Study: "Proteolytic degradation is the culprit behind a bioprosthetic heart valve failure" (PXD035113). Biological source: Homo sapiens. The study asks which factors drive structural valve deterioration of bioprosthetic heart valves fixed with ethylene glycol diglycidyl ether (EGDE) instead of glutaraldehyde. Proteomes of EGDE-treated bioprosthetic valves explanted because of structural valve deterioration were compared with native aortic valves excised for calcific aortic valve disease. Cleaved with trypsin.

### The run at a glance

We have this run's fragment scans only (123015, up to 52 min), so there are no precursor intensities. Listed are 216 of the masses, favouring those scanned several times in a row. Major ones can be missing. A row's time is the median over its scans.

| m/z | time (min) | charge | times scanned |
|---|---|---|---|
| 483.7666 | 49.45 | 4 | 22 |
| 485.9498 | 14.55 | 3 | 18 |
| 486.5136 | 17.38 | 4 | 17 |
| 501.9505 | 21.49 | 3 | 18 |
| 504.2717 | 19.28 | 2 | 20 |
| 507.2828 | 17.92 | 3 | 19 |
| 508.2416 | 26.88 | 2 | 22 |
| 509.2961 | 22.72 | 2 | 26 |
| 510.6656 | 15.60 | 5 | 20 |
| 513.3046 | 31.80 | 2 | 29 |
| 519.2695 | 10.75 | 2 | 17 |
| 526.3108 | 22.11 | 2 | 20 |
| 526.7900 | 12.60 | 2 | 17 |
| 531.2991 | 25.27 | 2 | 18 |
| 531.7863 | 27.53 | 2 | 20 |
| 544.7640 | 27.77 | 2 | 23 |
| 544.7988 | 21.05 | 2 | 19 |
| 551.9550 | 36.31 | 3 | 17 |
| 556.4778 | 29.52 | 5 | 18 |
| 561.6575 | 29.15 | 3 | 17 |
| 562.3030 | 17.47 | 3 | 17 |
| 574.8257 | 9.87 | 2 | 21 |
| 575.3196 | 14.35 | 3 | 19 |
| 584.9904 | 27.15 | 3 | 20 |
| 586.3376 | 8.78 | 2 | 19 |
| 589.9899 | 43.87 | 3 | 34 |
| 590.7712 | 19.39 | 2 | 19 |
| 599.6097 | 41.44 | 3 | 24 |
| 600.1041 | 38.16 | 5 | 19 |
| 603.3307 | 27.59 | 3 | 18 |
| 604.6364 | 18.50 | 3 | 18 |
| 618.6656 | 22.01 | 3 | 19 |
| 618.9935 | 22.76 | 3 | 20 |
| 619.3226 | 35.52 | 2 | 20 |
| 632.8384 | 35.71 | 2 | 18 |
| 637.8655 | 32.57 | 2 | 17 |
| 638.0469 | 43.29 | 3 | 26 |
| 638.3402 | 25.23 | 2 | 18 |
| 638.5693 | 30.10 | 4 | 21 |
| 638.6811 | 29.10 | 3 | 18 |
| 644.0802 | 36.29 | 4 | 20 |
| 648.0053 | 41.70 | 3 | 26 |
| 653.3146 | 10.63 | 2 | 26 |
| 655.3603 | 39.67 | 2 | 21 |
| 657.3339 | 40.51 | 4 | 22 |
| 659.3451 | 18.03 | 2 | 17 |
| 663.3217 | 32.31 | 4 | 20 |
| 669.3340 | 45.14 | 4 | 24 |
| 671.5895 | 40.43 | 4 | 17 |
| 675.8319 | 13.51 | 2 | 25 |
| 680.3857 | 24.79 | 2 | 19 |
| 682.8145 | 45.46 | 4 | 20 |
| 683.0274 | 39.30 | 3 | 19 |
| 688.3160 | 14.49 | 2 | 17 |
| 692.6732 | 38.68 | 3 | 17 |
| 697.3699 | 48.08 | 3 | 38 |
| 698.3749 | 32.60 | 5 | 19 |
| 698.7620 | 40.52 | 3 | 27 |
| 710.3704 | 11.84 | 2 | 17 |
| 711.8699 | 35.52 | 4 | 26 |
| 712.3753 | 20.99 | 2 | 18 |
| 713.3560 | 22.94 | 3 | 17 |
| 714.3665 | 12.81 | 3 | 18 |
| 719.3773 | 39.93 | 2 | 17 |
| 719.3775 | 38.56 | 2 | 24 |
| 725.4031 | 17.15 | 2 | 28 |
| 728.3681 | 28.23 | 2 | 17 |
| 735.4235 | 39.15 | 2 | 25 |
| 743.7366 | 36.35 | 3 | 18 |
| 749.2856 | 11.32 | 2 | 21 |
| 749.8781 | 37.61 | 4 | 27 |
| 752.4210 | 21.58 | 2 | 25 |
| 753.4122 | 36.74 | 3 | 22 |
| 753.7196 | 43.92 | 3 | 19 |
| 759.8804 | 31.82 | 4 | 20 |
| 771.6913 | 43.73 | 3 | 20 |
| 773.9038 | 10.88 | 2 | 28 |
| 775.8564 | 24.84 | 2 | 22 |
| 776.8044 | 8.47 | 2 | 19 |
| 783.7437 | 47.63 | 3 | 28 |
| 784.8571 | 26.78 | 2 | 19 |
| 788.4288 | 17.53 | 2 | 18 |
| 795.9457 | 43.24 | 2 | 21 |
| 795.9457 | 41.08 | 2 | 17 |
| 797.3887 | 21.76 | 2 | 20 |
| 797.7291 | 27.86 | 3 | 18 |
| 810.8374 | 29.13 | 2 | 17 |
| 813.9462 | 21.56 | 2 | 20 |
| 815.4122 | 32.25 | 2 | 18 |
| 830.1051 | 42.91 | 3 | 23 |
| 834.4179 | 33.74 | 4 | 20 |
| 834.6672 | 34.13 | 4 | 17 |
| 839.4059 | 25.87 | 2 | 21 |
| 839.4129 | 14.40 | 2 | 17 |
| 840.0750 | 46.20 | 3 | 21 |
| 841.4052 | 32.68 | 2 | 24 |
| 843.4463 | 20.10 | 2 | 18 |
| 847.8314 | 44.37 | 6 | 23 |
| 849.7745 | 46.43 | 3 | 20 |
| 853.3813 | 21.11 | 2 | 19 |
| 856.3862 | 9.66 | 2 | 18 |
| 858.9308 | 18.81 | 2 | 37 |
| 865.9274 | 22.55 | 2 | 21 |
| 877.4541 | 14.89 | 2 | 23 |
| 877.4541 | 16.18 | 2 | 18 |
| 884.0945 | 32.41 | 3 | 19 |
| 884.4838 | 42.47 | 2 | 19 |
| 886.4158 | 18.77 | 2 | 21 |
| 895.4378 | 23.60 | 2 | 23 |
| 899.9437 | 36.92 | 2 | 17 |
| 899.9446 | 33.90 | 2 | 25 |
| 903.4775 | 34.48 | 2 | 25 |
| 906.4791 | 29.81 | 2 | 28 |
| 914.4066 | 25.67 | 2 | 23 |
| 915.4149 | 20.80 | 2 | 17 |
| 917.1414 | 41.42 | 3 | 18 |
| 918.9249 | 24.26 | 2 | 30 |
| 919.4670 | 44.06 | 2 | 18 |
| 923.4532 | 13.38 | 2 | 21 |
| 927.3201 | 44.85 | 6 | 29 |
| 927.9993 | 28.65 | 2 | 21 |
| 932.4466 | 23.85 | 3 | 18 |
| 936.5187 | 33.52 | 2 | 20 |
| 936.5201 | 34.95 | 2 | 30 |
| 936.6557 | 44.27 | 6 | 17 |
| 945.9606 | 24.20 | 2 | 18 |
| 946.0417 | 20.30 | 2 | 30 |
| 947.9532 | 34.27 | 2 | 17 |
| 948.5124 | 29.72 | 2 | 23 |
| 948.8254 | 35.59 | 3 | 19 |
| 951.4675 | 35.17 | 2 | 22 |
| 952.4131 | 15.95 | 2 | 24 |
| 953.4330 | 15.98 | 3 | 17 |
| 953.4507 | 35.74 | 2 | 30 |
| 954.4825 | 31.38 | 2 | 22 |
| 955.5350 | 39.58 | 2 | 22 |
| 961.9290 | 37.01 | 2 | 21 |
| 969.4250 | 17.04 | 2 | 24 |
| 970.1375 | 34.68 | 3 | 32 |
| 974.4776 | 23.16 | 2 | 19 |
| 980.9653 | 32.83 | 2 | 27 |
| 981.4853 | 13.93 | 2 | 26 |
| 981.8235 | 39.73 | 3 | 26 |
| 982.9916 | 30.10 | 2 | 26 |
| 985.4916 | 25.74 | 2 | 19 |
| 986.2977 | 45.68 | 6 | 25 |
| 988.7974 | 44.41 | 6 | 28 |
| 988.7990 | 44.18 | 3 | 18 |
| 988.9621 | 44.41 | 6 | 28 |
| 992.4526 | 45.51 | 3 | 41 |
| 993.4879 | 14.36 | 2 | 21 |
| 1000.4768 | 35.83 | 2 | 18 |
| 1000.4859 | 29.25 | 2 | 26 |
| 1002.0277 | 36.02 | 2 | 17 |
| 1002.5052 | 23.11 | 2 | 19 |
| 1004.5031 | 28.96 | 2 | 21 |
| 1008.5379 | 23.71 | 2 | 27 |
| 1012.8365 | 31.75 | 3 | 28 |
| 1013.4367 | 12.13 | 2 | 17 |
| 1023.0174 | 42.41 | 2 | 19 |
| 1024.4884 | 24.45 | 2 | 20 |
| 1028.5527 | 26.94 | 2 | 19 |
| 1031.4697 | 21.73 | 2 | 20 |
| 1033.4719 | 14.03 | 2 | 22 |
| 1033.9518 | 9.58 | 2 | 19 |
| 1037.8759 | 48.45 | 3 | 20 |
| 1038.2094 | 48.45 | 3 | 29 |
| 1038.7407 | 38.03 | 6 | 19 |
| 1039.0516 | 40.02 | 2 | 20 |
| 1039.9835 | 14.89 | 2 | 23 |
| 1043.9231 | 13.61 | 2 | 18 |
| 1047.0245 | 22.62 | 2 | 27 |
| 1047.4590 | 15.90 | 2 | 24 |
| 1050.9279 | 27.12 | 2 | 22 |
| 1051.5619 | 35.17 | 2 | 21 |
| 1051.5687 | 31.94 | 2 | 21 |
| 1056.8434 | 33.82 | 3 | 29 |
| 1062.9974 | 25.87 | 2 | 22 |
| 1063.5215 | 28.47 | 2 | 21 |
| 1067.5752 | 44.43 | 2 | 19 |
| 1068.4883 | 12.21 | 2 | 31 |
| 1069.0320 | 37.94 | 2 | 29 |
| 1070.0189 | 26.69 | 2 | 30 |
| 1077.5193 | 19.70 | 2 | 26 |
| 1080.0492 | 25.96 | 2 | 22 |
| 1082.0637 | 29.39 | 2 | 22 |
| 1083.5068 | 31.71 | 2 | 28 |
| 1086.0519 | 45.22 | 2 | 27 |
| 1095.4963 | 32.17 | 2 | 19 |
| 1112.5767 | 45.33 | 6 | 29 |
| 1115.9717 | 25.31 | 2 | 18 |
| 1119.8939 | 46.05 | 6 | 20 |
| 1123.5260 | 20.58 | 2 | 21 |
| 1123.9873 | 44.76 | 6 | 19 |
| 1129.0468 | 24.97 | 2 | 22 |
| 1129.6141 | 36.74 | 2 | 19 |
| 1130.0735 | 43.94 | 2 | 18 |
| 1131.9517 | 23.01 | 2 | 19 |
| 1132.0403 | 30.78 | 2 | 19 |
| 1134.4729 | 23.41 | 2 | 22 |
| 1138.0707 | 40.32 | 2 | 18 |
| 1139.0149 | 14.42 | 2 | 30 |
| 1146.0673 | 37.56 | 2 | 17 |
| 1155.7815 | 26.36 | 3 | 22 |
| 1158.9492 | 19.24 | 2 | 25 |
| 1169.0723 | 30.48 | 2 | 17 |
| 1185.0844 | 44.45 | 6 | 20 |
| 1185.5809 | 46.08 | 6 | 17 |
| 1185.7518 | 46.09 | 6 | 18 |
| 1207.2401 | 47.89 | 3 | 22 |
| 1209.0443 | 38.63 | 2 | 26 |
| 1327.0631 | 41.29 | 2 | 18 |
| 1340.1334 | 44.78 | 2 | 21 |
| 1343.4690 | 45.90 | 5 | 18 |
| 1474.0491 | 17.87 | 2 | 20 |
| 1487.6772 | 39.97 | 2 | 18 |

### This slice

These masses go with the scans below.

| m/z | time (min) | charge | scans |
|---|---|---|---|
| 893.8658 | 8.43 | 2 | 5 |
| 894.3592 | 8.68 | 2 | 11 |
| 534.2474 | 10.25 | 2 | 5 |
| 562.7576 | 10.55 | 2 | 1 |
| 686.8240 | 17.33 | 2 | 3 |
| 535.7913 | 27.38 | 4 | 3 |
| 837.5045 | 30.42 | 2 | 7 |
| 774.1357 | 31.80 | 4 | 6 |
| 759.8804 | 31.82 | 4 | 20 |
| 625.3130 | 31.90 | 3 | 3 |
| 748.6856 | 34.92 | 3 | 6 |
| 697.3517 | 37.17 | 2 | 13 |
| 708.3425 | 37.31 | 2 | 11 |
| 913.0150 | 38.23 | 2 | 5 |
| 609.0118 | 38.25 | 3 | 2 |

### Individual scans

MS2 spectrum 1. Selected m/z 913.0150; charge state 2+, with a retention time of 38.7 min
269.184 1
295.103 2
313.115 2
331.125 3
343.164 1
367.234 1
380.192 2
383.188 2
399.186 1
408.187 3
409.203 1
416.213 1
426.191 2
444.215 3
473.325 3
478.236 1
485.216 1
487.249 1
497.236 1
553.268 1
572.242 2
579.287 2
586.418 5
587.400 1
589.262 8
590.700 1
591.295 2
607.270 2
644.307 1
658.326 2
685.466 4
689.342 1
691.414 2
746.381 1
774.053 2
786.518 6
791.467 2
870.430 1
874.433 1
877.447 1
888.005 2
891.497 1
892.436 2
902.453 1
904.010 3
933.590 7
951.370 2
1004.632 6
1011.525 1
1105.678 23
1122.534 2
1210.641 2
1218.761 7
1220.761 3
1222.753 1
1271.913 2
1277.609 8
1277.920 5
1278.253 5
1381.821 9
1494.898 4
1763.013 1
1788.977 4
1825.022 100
First choice: ENSLYLTAFTVIGIRK [0.99]
Ions assigned:
313.115,b3-H2O
331.125,b3
416.213,a4
426.191,b4-H2O
444.215,b4
473.325,y4
589.262,b5-H2O
607.270,b5
685.466,y6
691.414,y12++
786.518,y7
791.467,y14++
874.433,b8-H2O
892.436,b8
904.010,p-H2O++
933.590,y8
1004.632,y9
1105.678,y10
1122.534,b10-H2O
1218.761,y11
1381.821,y12
1494.898,y13
1825.022,p

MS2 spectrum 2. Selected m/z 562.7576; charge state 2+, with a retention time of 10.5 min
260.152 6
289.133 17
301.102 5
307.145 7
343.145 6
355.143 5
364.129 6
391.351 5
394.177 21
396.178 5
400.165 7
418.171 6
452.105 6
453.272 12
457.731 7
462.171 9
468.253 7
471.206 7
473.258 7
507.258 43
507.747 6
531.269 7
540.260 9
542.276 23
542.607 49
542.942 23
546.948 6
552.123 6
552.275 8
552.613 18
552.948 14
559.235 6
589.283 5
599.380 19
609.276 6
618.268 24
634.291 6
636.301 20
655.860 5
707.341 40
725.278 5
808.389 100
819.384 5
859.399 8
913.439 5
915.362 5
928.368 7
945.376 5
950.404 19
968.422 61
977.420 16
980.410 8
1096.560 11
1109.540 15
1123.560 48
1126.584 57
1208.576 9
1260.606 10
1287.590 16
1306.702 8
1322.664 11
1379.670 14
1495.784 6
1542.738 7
First choice: (+57.02)-VC(+57.02)TAELSC(+57.02)K [0.90]
Ions assigned:
289.133,a2
307.145,y2
394.177,y3
396.178,y7-NH3++
400.165,b3-H2O
418.171,b3
471.206,b4-H2O
507.258,y4
636.301,y5
707.341,y6
808.389,y7
950.404,y8-H2O
968.422,y8

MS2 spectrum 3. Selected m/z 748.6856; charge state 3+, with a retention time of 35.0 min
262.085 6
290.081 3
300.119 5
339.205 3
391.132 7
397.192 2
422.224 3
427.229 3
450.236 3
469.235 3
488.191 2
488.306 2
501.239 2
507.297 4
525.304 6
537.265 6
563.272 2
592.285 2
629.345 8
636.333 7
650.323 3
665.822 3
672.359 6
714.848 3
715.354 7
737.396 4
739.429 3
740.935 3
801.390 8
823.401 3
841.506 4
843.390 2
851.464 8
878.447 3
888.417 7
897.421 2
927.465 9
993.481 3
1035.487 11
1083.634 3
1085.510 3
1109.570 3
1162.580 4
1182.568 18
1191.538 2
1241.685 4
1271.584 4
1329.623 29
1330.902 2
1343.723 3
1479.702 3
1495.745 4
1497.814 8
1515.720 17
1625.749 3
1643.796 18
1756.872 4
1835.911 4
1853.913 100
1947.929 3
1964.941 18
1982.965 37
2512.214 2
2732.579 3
First choice: TC(+57.02)EPIQSVFFFSGDKYYR [0.99]
Ions assigned:
262.085,b2
290.081,internal C(+57.02)E
339.205,internal PIQ
391.132,b3
501.239,y3
525.304,internal PIQSV
629.345,y4
714.848,y11++
801.390,y6
888.417,y7
897.421,b8-H2O
927.465,y15++
1035.487,y8
1182.568,y9
1191.538,b10-H2O
1329.623,y10
1515.720,y12
1625.749,y13-H2O
1643.796,y13
1756.872,y14
1835.911,y15-H2O
1853.913,y15
1964.941,y16-H2O
1982.965,y16

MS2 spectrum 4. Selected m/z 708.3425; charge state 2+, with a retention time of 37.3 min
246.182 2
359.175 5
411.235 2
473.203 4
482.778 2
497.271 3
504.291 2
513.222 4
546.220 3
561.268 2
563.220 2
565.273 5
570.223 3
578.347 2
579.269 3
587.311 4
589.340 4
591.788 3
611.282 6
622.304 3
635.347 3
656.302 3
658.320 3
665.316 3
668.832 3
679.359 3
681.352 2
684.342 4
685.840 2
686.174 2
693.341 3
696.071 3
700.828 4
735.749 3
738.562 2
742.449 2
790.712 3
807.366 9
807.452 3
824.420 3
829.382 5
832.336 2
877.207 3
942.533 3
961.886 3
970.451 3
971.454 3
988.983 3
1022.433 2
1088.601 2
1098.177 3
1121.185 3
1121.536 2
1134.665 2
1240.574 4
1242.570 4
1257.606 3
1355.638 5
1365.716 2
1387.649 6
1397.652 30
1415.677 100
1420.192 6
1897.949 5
First choice: ASSIIDELFQDR and a sodium ion in place of a proton (+21.982 Da), position not fixed by the fragments [0.30]
Ions assigned:
565.273,y4
587.311,b6
829.382,y6
1240.574,y10-NH3
1257.606,y10
1415.677,p

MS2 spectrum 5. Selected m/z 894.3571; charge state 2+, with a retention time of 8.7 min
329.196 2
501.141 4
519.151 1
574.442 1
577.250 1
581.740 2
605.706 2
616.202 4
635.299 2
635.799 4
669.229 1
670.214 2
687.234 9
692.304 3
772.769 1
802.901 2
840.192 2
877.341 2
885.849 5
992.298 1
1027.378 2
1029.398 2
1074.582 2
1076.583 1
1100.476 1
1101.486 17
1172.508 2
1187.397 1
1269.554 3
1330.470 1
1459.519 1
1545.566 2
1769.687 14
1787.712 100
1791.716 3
First choice: EC(+57.02)DNPAPQN(+0.98)GGASC(+57.02)PGR [0.85]; EC(+57.02)DNPAPQ(+0.98)NGGASC(+57.02)PGR [0.05]
Ions assigned, assuming the first:
329.196,y3
501.141,b4-H2O
519.151,b4
616.202,b5
669.229,b6-H2O
670.214,b6-NH3
687.234,b6
692.304,y14++
885.849,p-NH3++
1027.378,b9
1101.486,y11
1172.508,y12
1269.554,y13
1459.519,b14
1787.712,p

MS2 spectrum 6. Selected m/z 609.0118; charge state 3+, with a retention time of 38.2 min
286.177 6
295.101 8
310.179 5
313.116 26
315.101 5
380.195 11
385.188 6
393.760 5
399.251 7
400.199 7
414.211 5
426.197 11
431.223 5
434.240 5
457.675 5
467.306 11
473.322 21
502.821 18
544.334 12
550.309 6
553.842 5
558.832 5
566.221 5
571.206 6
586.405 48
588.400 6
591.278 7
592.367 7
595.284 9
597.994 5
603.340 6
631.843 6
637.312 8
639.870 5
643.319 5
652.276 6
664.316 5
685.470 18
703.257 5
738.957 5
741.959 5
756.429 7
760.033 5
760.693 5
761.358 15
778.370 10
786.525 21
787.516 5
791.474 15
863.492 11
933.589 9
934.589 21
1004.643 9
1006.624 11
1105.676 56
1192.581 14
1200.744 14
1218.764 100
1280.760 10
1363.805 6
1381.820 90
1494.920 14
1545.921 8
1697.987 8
The same neutral mass as scan 1, in a different charge state and at about the same time. Recurring here: scan 1's y7, y8, y9, y10, y11, y12, y13 and y14++.
First choice: ENSLYLTAFTVIGIRK [0.99]
Ions assigned:
286.177,internal LTA
313.116,b3-H2O
393.760,y7++
426.197,b4-H2O
467.306,y8++
473.322,y4
502.821,y9++
544.334,y10-H2O++
586.405,y5
603.340,p-NH3+++
685.470,y6
738.957,y13-H2O++
786.525,y7
791.474,y14++
933.589,y8
1004.643,y9
1105.676,y10
1200.744,y11-H2O
1218.764,y11
1363.805,y12-H2O
1381.820,y12
1494.920,y13

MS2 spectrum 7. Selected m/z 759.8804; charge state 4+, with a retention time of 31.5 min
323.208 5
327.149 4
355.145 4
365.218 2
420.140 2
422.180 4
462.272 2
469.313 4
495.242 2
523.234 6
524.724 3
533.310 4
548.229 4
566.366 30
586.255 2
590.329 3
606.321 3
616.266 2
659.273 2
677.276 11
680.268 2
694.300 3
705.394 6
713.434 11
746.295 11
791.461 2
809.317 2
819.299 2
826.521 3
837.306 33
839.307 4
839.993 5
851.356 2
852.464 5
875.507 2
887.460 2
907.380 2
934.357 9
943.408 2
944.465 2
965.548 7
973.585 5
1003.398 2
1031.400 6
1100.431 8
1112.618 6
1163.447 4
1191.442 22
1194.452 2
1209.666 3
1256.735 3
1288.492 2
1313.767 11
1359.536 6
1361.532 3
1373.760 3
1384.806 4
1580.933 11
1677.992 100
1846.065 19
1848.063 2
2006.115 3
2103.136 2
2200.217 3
First choice: KC(+57.02)C(+57.02)VEC(+57.02)PPC(+57.02)PAPPVAGPSVFLFPPKPK [0.99]
Ions assigned:
323.208,internal PPK
355.145,internal C(+57.02)PP
365.218,internal APPV
420.140,internal C(+57.02)C(+57.02)V
462.272,y13+++
469.313,y4
523.234,internal PPC(+57.02)PA
533.310,internal PAPPVA
548.229,b4
566.366,y5
659.273,b5-H2O
677.276,b5
680.268,b11++
713.434,y6
819.299,b6-H2O
826.521,y7
837.306,b6
934.357,b7
973.585,y8
1031.400,b8
1163.447,a9
1191.442,b9
1256.735,y11
1288.492,b10
1313.767,y12
1359.536,b11
1384.806,y13
1580.933,y15
1677.992,y16
1846.065,y18
2006.115,y19
2103.136,y20
2200.217,y21

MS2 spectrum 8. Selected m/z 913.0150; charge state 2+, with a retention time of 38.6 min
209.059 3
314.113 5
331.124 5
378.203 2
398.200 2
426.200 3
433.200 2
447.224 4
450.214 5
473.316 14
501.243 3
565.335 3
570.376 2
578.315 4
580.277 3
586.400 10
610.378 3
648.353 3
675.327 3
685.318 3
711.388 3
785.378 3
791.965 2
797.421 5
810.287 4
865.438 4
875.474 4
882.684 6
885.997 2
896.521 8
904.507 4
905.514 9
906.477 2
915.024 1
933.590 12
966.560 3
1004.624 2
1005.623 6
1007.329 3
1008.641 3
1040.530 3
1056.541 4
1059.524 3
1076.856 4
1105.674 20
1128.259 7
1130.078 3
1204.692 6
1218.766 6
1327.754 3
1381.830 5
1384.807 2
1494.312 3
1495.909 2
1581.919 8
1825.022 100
The same precursor as scan 1 and at about the same time. Shared peaks include that scan's b3, y4, y8, y9, y10, y11 and y12.
First choice: ENSLYLTAFTVIGIRK [0.99]
Ions assigned:
331.124,b3
378.203,internal YLT
426.200,b4-H2O
473.316,y4
586.400,y5
904.507,p-NH3++
933.590,y8
1004.624,y9
1105.674,y10
1218.766,y11
1381.830,y12
1581.919,y14
1825.022,p

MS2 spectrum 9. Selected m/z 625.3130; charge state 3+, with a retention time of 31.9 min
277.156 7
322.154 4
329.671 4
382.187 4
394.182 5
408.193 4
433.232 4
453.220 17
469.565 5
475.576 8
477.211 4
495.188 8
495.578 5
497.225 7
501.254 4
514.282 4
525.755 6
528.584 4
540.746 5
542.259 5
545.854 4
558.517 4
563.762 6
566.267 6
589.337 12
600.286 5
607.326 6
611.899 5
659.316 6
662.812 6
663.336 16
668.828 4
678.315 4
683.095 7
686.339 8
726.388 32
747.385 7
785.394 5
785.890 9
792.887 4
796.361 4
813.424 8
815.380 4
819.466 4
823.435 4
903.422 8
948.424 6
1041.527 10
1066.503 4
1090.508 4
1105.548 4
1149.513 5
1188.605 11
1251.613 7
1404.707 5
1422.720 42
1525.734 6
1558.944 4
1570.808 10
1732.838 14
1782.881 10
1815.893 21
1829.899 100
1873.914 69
First choice: no confident match

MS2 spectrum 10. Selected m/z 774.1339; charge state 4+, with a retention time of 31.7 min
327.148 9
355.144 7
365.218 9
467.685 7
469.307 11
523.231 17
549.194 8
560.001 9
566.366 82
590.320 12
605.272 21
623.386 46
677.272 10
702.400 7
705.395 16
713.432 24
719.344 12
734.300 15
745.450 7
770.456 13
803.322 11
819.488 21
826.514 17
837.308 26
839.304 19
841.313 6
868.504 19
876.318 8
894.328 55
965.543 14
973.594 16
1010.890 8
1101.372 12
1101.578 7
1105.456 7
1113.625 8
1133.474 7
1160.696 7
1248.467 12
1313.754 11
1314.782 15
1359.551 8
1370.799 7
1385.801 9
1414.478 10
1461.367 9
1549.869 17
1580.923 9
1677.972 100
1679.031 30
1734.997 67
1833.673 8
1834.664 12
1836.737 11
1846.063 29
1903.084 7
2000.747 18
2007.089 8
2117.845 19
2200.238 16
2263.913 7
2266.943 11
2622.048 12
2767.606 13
First choice: (+57.02)-KC(+57.02)C(+57.02)VEC(+57.02)PPC(+57.02)PAPPVAGPSVFLFPPKPK [0.20]; K(+57.02)C(+57.02)C(+57.02)VEC(+57.02)PPC(+57.02)PAPPVAGPSVFLFPPKPK [0.10]; KC(+57.02)C(+57.02)VE(+57.02)C(+57.02)PPC(+57.02)PAPPVAGPSVFLFPPKPK [0.05]
Ions assigned, assuming the first:
355.144,internal C(+57.02)PP
365.218,internal APPV
469.307,y4
523.231,internal PPC(+57.02)PA
560.001,y16+++
566.366,y5
713.432,y6
734.300,b5
826.514,y7
876.318,b6-H2O
894.328,b6
973.594,y8
1248.467,b9
1313.754,y12
1580.923,y15
1677.972,y16
1846.063,y18
2200.238,y21

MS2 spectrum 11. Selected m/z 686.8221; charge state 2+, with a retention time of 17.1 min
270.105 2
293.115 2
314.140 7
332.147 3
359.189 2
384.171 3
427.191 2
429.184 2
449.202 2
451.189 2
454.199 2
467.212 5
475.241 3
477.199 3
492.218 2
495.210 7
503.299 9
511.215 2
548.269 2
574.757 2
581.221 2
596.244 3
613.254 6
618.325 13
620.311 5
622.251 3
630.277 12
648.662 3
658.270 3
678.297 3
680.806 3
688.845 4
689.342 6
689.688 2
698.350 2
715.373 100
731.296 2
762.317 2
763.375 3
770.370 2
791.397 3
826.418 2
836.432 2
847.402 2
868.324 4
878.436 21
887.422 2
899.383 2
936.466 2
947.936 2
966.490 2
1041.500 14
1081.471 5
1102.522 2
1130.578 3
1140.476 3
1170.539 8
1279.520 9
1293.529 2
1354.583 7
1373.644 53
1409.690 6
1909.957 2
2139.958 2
First choice: TTEYYPN(+0.98)GGLTR [0.98]
Ions assigned:
293.115,internal EY
314.140,b3-H2O
332.147,b3
467.212,a4
477.199,b4-H2O
495.210,b4
503.299,y5
618.325,y6
630.277,a5
658.270,b5
678.297,p-NH3++
698.350,y7-NH3
715.373,y7
878.436,y8
1041.500,y9
1170.539,y10

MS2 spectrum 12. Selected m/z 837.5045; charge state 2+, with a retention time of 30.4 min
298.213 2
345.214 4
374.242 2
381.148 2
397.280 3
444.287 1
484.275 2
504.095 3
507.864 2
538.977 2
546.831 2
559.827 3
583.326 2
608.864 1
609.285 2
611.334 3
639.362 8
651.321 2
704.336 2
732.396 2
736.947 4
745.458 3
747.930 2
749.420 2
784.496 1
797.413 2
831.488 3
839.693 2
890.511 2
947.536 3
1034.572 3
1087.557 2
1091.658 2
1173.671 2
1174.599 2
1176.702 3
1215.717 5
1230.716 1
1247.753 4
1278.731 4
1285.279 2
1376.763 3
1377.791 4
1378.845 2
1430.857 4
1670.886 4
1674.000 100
First choice: ALLVGEH(+57.02)LNIIVTPK [0.40]
Ions assigned:
298.213,b3
345.214,y3
397.280,b4
444.287,y4
639.362,y11++
784.496,y7
890.511,b8
1091.658,y9
1230.716,b11
1376.763,y12
1430.857,b13
1674.000,p

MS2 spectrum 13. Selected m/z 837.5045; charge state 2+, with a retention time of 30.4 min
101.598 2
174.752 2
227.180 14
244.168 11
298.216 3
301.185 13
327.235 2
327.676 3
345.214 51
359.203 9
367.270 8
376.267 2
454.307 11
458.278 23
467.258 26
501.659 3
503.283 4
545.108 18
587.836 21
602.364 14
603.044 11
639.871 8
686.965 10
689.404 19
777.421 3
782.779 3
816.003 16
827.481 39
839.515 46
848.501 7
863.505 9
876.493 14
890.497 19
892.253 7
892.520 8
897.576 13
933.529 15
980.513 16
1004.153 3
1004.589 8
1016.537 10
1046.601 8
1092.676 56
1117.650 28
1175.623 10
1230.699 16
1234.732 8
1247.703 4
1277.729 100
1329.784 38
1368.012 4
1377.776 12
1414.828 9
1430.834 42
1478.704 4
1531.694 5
First choice: ALLVGEH(+57.02)LNIIVTPK [0.25]; ALLVGE(+57.02)HLNIIVTPK [0.10]
Ions assigned, assuming the first:
244.168,y2
298.216,b3
345.214,y3
454.307,b5
777.421,b7
890.497,b8
897.576,y8
1117.650,b10
1230.699,b11
1277.729,y11
1329.784,b12
1430.834,b13

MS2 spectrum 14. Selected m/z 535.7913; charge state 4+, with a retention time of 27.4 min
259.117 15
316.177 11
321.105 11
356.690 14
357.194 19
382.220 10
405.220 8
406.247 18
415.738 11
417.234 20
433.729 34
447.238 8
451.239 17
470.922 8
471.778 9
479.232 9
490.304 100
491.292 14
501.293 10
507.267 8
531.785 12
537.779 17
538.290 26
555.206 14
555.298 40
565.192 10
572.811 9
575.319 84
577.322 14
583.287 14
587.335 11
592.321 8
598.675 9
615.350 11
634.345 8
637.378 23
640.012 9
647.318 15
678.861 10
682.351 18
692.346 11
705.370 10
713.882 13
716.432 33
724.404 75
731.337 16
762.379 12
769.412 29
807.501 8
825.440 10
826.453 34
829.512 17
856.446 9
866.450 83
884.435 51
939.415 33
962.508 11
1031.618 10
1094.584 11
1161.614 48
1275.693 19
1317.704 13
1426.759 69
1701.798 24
First choice: GFQHLLHTLNLPGHGLETR [0.60]
Ions assigned:
356.690,y6++
433.729,y8++
501.293,internal HLLH
538.290,y10-H2O++
575.319,y5
713.882,y13-H2O++
866.450,y8
962.508,y9-NH3
1161.614,b10
1426.759,y13-H2O

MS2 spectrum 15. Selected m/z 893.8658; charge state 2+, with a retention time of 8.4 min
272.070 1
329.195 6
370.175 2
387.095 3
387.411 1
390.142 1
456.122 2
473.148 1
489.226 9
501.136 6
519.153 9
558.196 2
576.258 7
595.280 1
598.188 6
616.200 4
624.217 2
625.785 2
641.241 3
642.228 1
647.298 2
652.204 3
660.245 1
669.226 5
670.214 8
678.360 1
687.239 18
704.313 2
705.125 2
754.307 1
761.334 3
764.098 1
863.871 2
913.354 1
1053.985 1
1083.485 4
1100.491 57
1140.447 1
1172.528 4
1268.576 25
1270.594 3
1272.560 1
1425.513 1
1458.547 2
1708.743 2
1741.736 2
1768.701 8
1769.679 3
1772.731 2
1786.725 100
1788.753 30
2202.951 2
Relative to scan 5, the neutral mass is about 0.98 Da lighter. Shared peaks include that scan's b4, b5, b6 and y3. Moved by the same mass: scan 5's b14 to 1458.547, y11 to 1100.491, y13 to 1268.576.
First choice: EC(+57.02)DNPAPQNGGASC(+57.02)PGR [0.99]
Ions assigned:
272.070,b2-H2O
329.195,y3
387.095,b3-H2O
489.226,y4
501.136,b4-H2O
519.153,b4
576.258,y5
598.188,b5-H2O
616.200,b5
625.785,y13-H2O++
647.298,y6
669.226,b6-H2O
670.214,b6-NH3
687.239,b6
704.313,y7
761.334,y8
1083.485,y11-NH3
1100.491,y11
1140.447,b11
1268.576,y13
1458.547,b14
1786.725,p

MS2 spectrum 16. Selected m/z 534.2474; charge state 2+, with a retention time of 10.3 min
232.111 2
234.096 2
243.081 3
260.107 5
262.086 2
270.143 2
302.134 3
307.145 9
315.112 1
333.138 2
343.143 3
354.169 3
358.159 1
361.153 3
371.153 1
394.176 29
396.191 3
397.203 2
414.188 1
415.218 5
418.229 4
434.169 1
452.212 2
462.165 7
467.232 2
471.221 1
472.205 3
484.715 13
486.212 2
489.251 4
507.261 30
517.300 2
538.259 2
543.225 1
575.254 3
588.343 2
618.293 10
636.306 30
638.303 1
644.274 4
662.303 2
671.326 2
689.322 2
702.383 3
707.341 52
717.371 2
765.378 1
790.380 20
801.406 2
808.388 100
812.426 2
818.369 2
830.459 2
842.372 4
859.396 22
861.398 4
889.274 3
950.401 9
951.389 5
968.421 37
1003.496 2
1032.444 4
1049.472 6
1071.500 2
Relative to scan 2, the neutral mass is about 57.02 Da lighter. Recurring here: that scan's y2, y3, y4, y5, y6, y7 and y8. Moved by the same mass: scan 2's b3 to 361.153.
First choice: VC(+57.02)TAELSC(+57.02)K [0.99]
Ions assigned:
232.111,a2
260.107,b2
262.086,internal C(+57.02)T
302.134,internal TAE
307.145,y2
343.143,b3-H2O
361.153,b3
394.176,y3
415.218,internal TAEL
462.165,internal C(+57.02)TAE
484.715,y8++
489.251,y4-H2O
507.261,y4
543.225,b5-H2O
618.293,y5-H2O
636.306,y5
707.341,y6
790.380,y7-H2O
808.388,y7
950.401,y8-H2O
951.389,y8-NH3
968.421,y8

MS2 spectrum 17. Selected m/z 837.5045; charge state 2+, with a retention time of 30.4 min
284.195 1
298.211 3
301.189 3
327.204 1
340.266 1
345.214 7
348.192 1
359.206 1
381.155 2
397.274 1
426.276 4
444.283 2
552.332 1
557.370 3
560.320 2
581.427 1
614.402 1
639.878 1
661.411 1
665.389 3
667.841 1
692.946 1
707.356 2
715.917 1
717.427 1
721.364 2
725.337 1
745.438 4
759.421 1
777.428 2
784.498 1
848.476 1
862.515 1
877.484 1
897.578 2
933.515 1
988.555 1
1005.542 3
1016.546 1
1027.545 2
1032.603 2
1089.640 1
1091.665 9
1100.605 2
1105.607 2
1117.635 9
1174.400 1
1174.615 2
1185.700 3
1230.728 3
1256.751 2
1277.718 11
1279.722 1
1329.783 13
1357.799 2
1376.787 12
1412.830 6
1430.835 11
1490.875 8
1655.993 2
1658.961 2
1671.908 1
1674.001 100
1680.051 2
First choice: ALLVGEH(+57.02)LNIIVTPK [0.75]
Ions assigned:
298.211,b3
327.204,y3-H2O
345.214,y3
397.274,b4
426.276,y4-H2O
444.283,y4
557.370,y5
665.389,b12++
715.917,b13++
745.438,y13++
759.421,b7-H2O
777.428,b7
784.498,y7
897.578,y8
1089.640,a10
1091.665,y9
1100.605,b10-NH3
1117.635,b10
1230.728,b11
1277.718,y11
1329.783,b12
1376.787,y12
1412.830,b13-H2O
1430.835,b13
1674.001,p

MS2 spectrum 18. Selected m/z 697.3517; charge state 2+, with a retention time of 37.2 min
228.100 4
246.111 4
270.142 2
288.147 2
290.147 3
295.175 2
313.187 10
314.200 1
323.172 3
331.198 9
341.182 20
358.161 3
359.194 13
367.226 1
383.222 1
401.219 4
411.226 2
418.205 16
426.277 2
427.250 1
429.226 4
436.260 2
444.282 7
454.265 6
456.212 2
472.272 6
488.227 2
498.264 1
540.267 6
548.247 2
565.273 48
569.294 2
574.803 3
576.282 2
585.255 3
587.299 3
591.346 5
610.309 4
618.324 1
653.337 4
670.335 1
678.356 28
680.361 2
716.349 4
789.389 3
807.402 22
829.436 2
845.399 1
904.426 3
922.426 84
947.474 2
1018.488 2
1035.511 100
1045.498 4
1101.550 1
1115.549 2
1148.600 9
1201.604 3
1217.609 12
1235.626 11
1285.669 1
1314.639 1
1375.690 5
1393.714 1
First choice: ASSIIDELFQDR [0.99]
Ions assigned:
228.100,b3-H2O
246.111,b3
290.147,y2
331.198,a4
341.182,b4-H2O
358.161,internal IDE
359.194,b4
418.205,y3
444.282,a5
454.265,b5-H2O
472.272,b5
548.247,y4-NH3
565.273,y4
569.294,b6-H2O
574.803,y9++
587.299,b6
618.324,y10++
678.356,y5
716.349,b7
789.389,y6-H2O
807.402,y6
829.436,b8
904.426,y7-H2O
922.426,y7
1018.488,y8-NH3
1035.511,y8
1148.600,y9
1217.609,y10-H2O
1235.626,y10

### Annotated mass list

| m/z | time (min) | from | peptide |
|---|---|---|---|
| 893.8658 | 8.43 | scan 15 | EC(+57.02)DNPAPQNGGASC(+57.02)PGR |
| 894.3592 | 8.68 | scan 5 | EC(+57.02)DNPAPQN(+0.98)GGASC(+57.02)PGR (site uncertain) |
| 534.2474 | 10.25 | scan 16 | VC(+57.02)TAELSC(+57.02)K |
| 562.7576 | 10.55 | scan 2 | (+57.02)-VC(+57.02)TAELSC(+57.02)K |
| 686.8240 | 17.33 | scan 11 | TTEYYPN(+0.98)GGLTR |
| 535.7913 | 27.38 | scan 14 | GFQHLLHTLNLPGHGLETR (uncertain) |
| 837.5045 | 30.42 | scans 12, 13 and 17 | ALLVGEH(+57.02)LNIIVTPK (uncertain) |
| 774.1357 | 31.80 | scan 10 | (+57.02)-KC(+57.02)C(+57.02)VEC(+57.02)PPC(+57.02)PAPPVAGPSVFLFPPKPK (only a guess) |
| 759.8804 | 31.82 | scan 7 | KC(+57.02)C(+57.02)VEC(+57.02)PPC(+57.02)PAPPVAGPSVFLFPPKPK |
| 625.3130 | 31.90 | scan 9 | unassigned |
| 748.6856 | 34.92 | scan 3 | TC(+57.02)EPIQSVFFFSGDKYYR |
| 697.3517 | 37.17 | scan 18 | ASSIIDELFQDR |
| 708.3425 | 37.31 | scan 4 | ASSIIDELFQDR, carrying a sodium ion in place of a proton (+21.982 Da) at an undetermined site (only a guess) |
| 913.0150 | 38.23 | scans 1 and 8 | ENSLYLTAFTVIGIRK |
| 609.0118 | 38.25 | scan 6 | ENSLYLTAFTVIGIRK |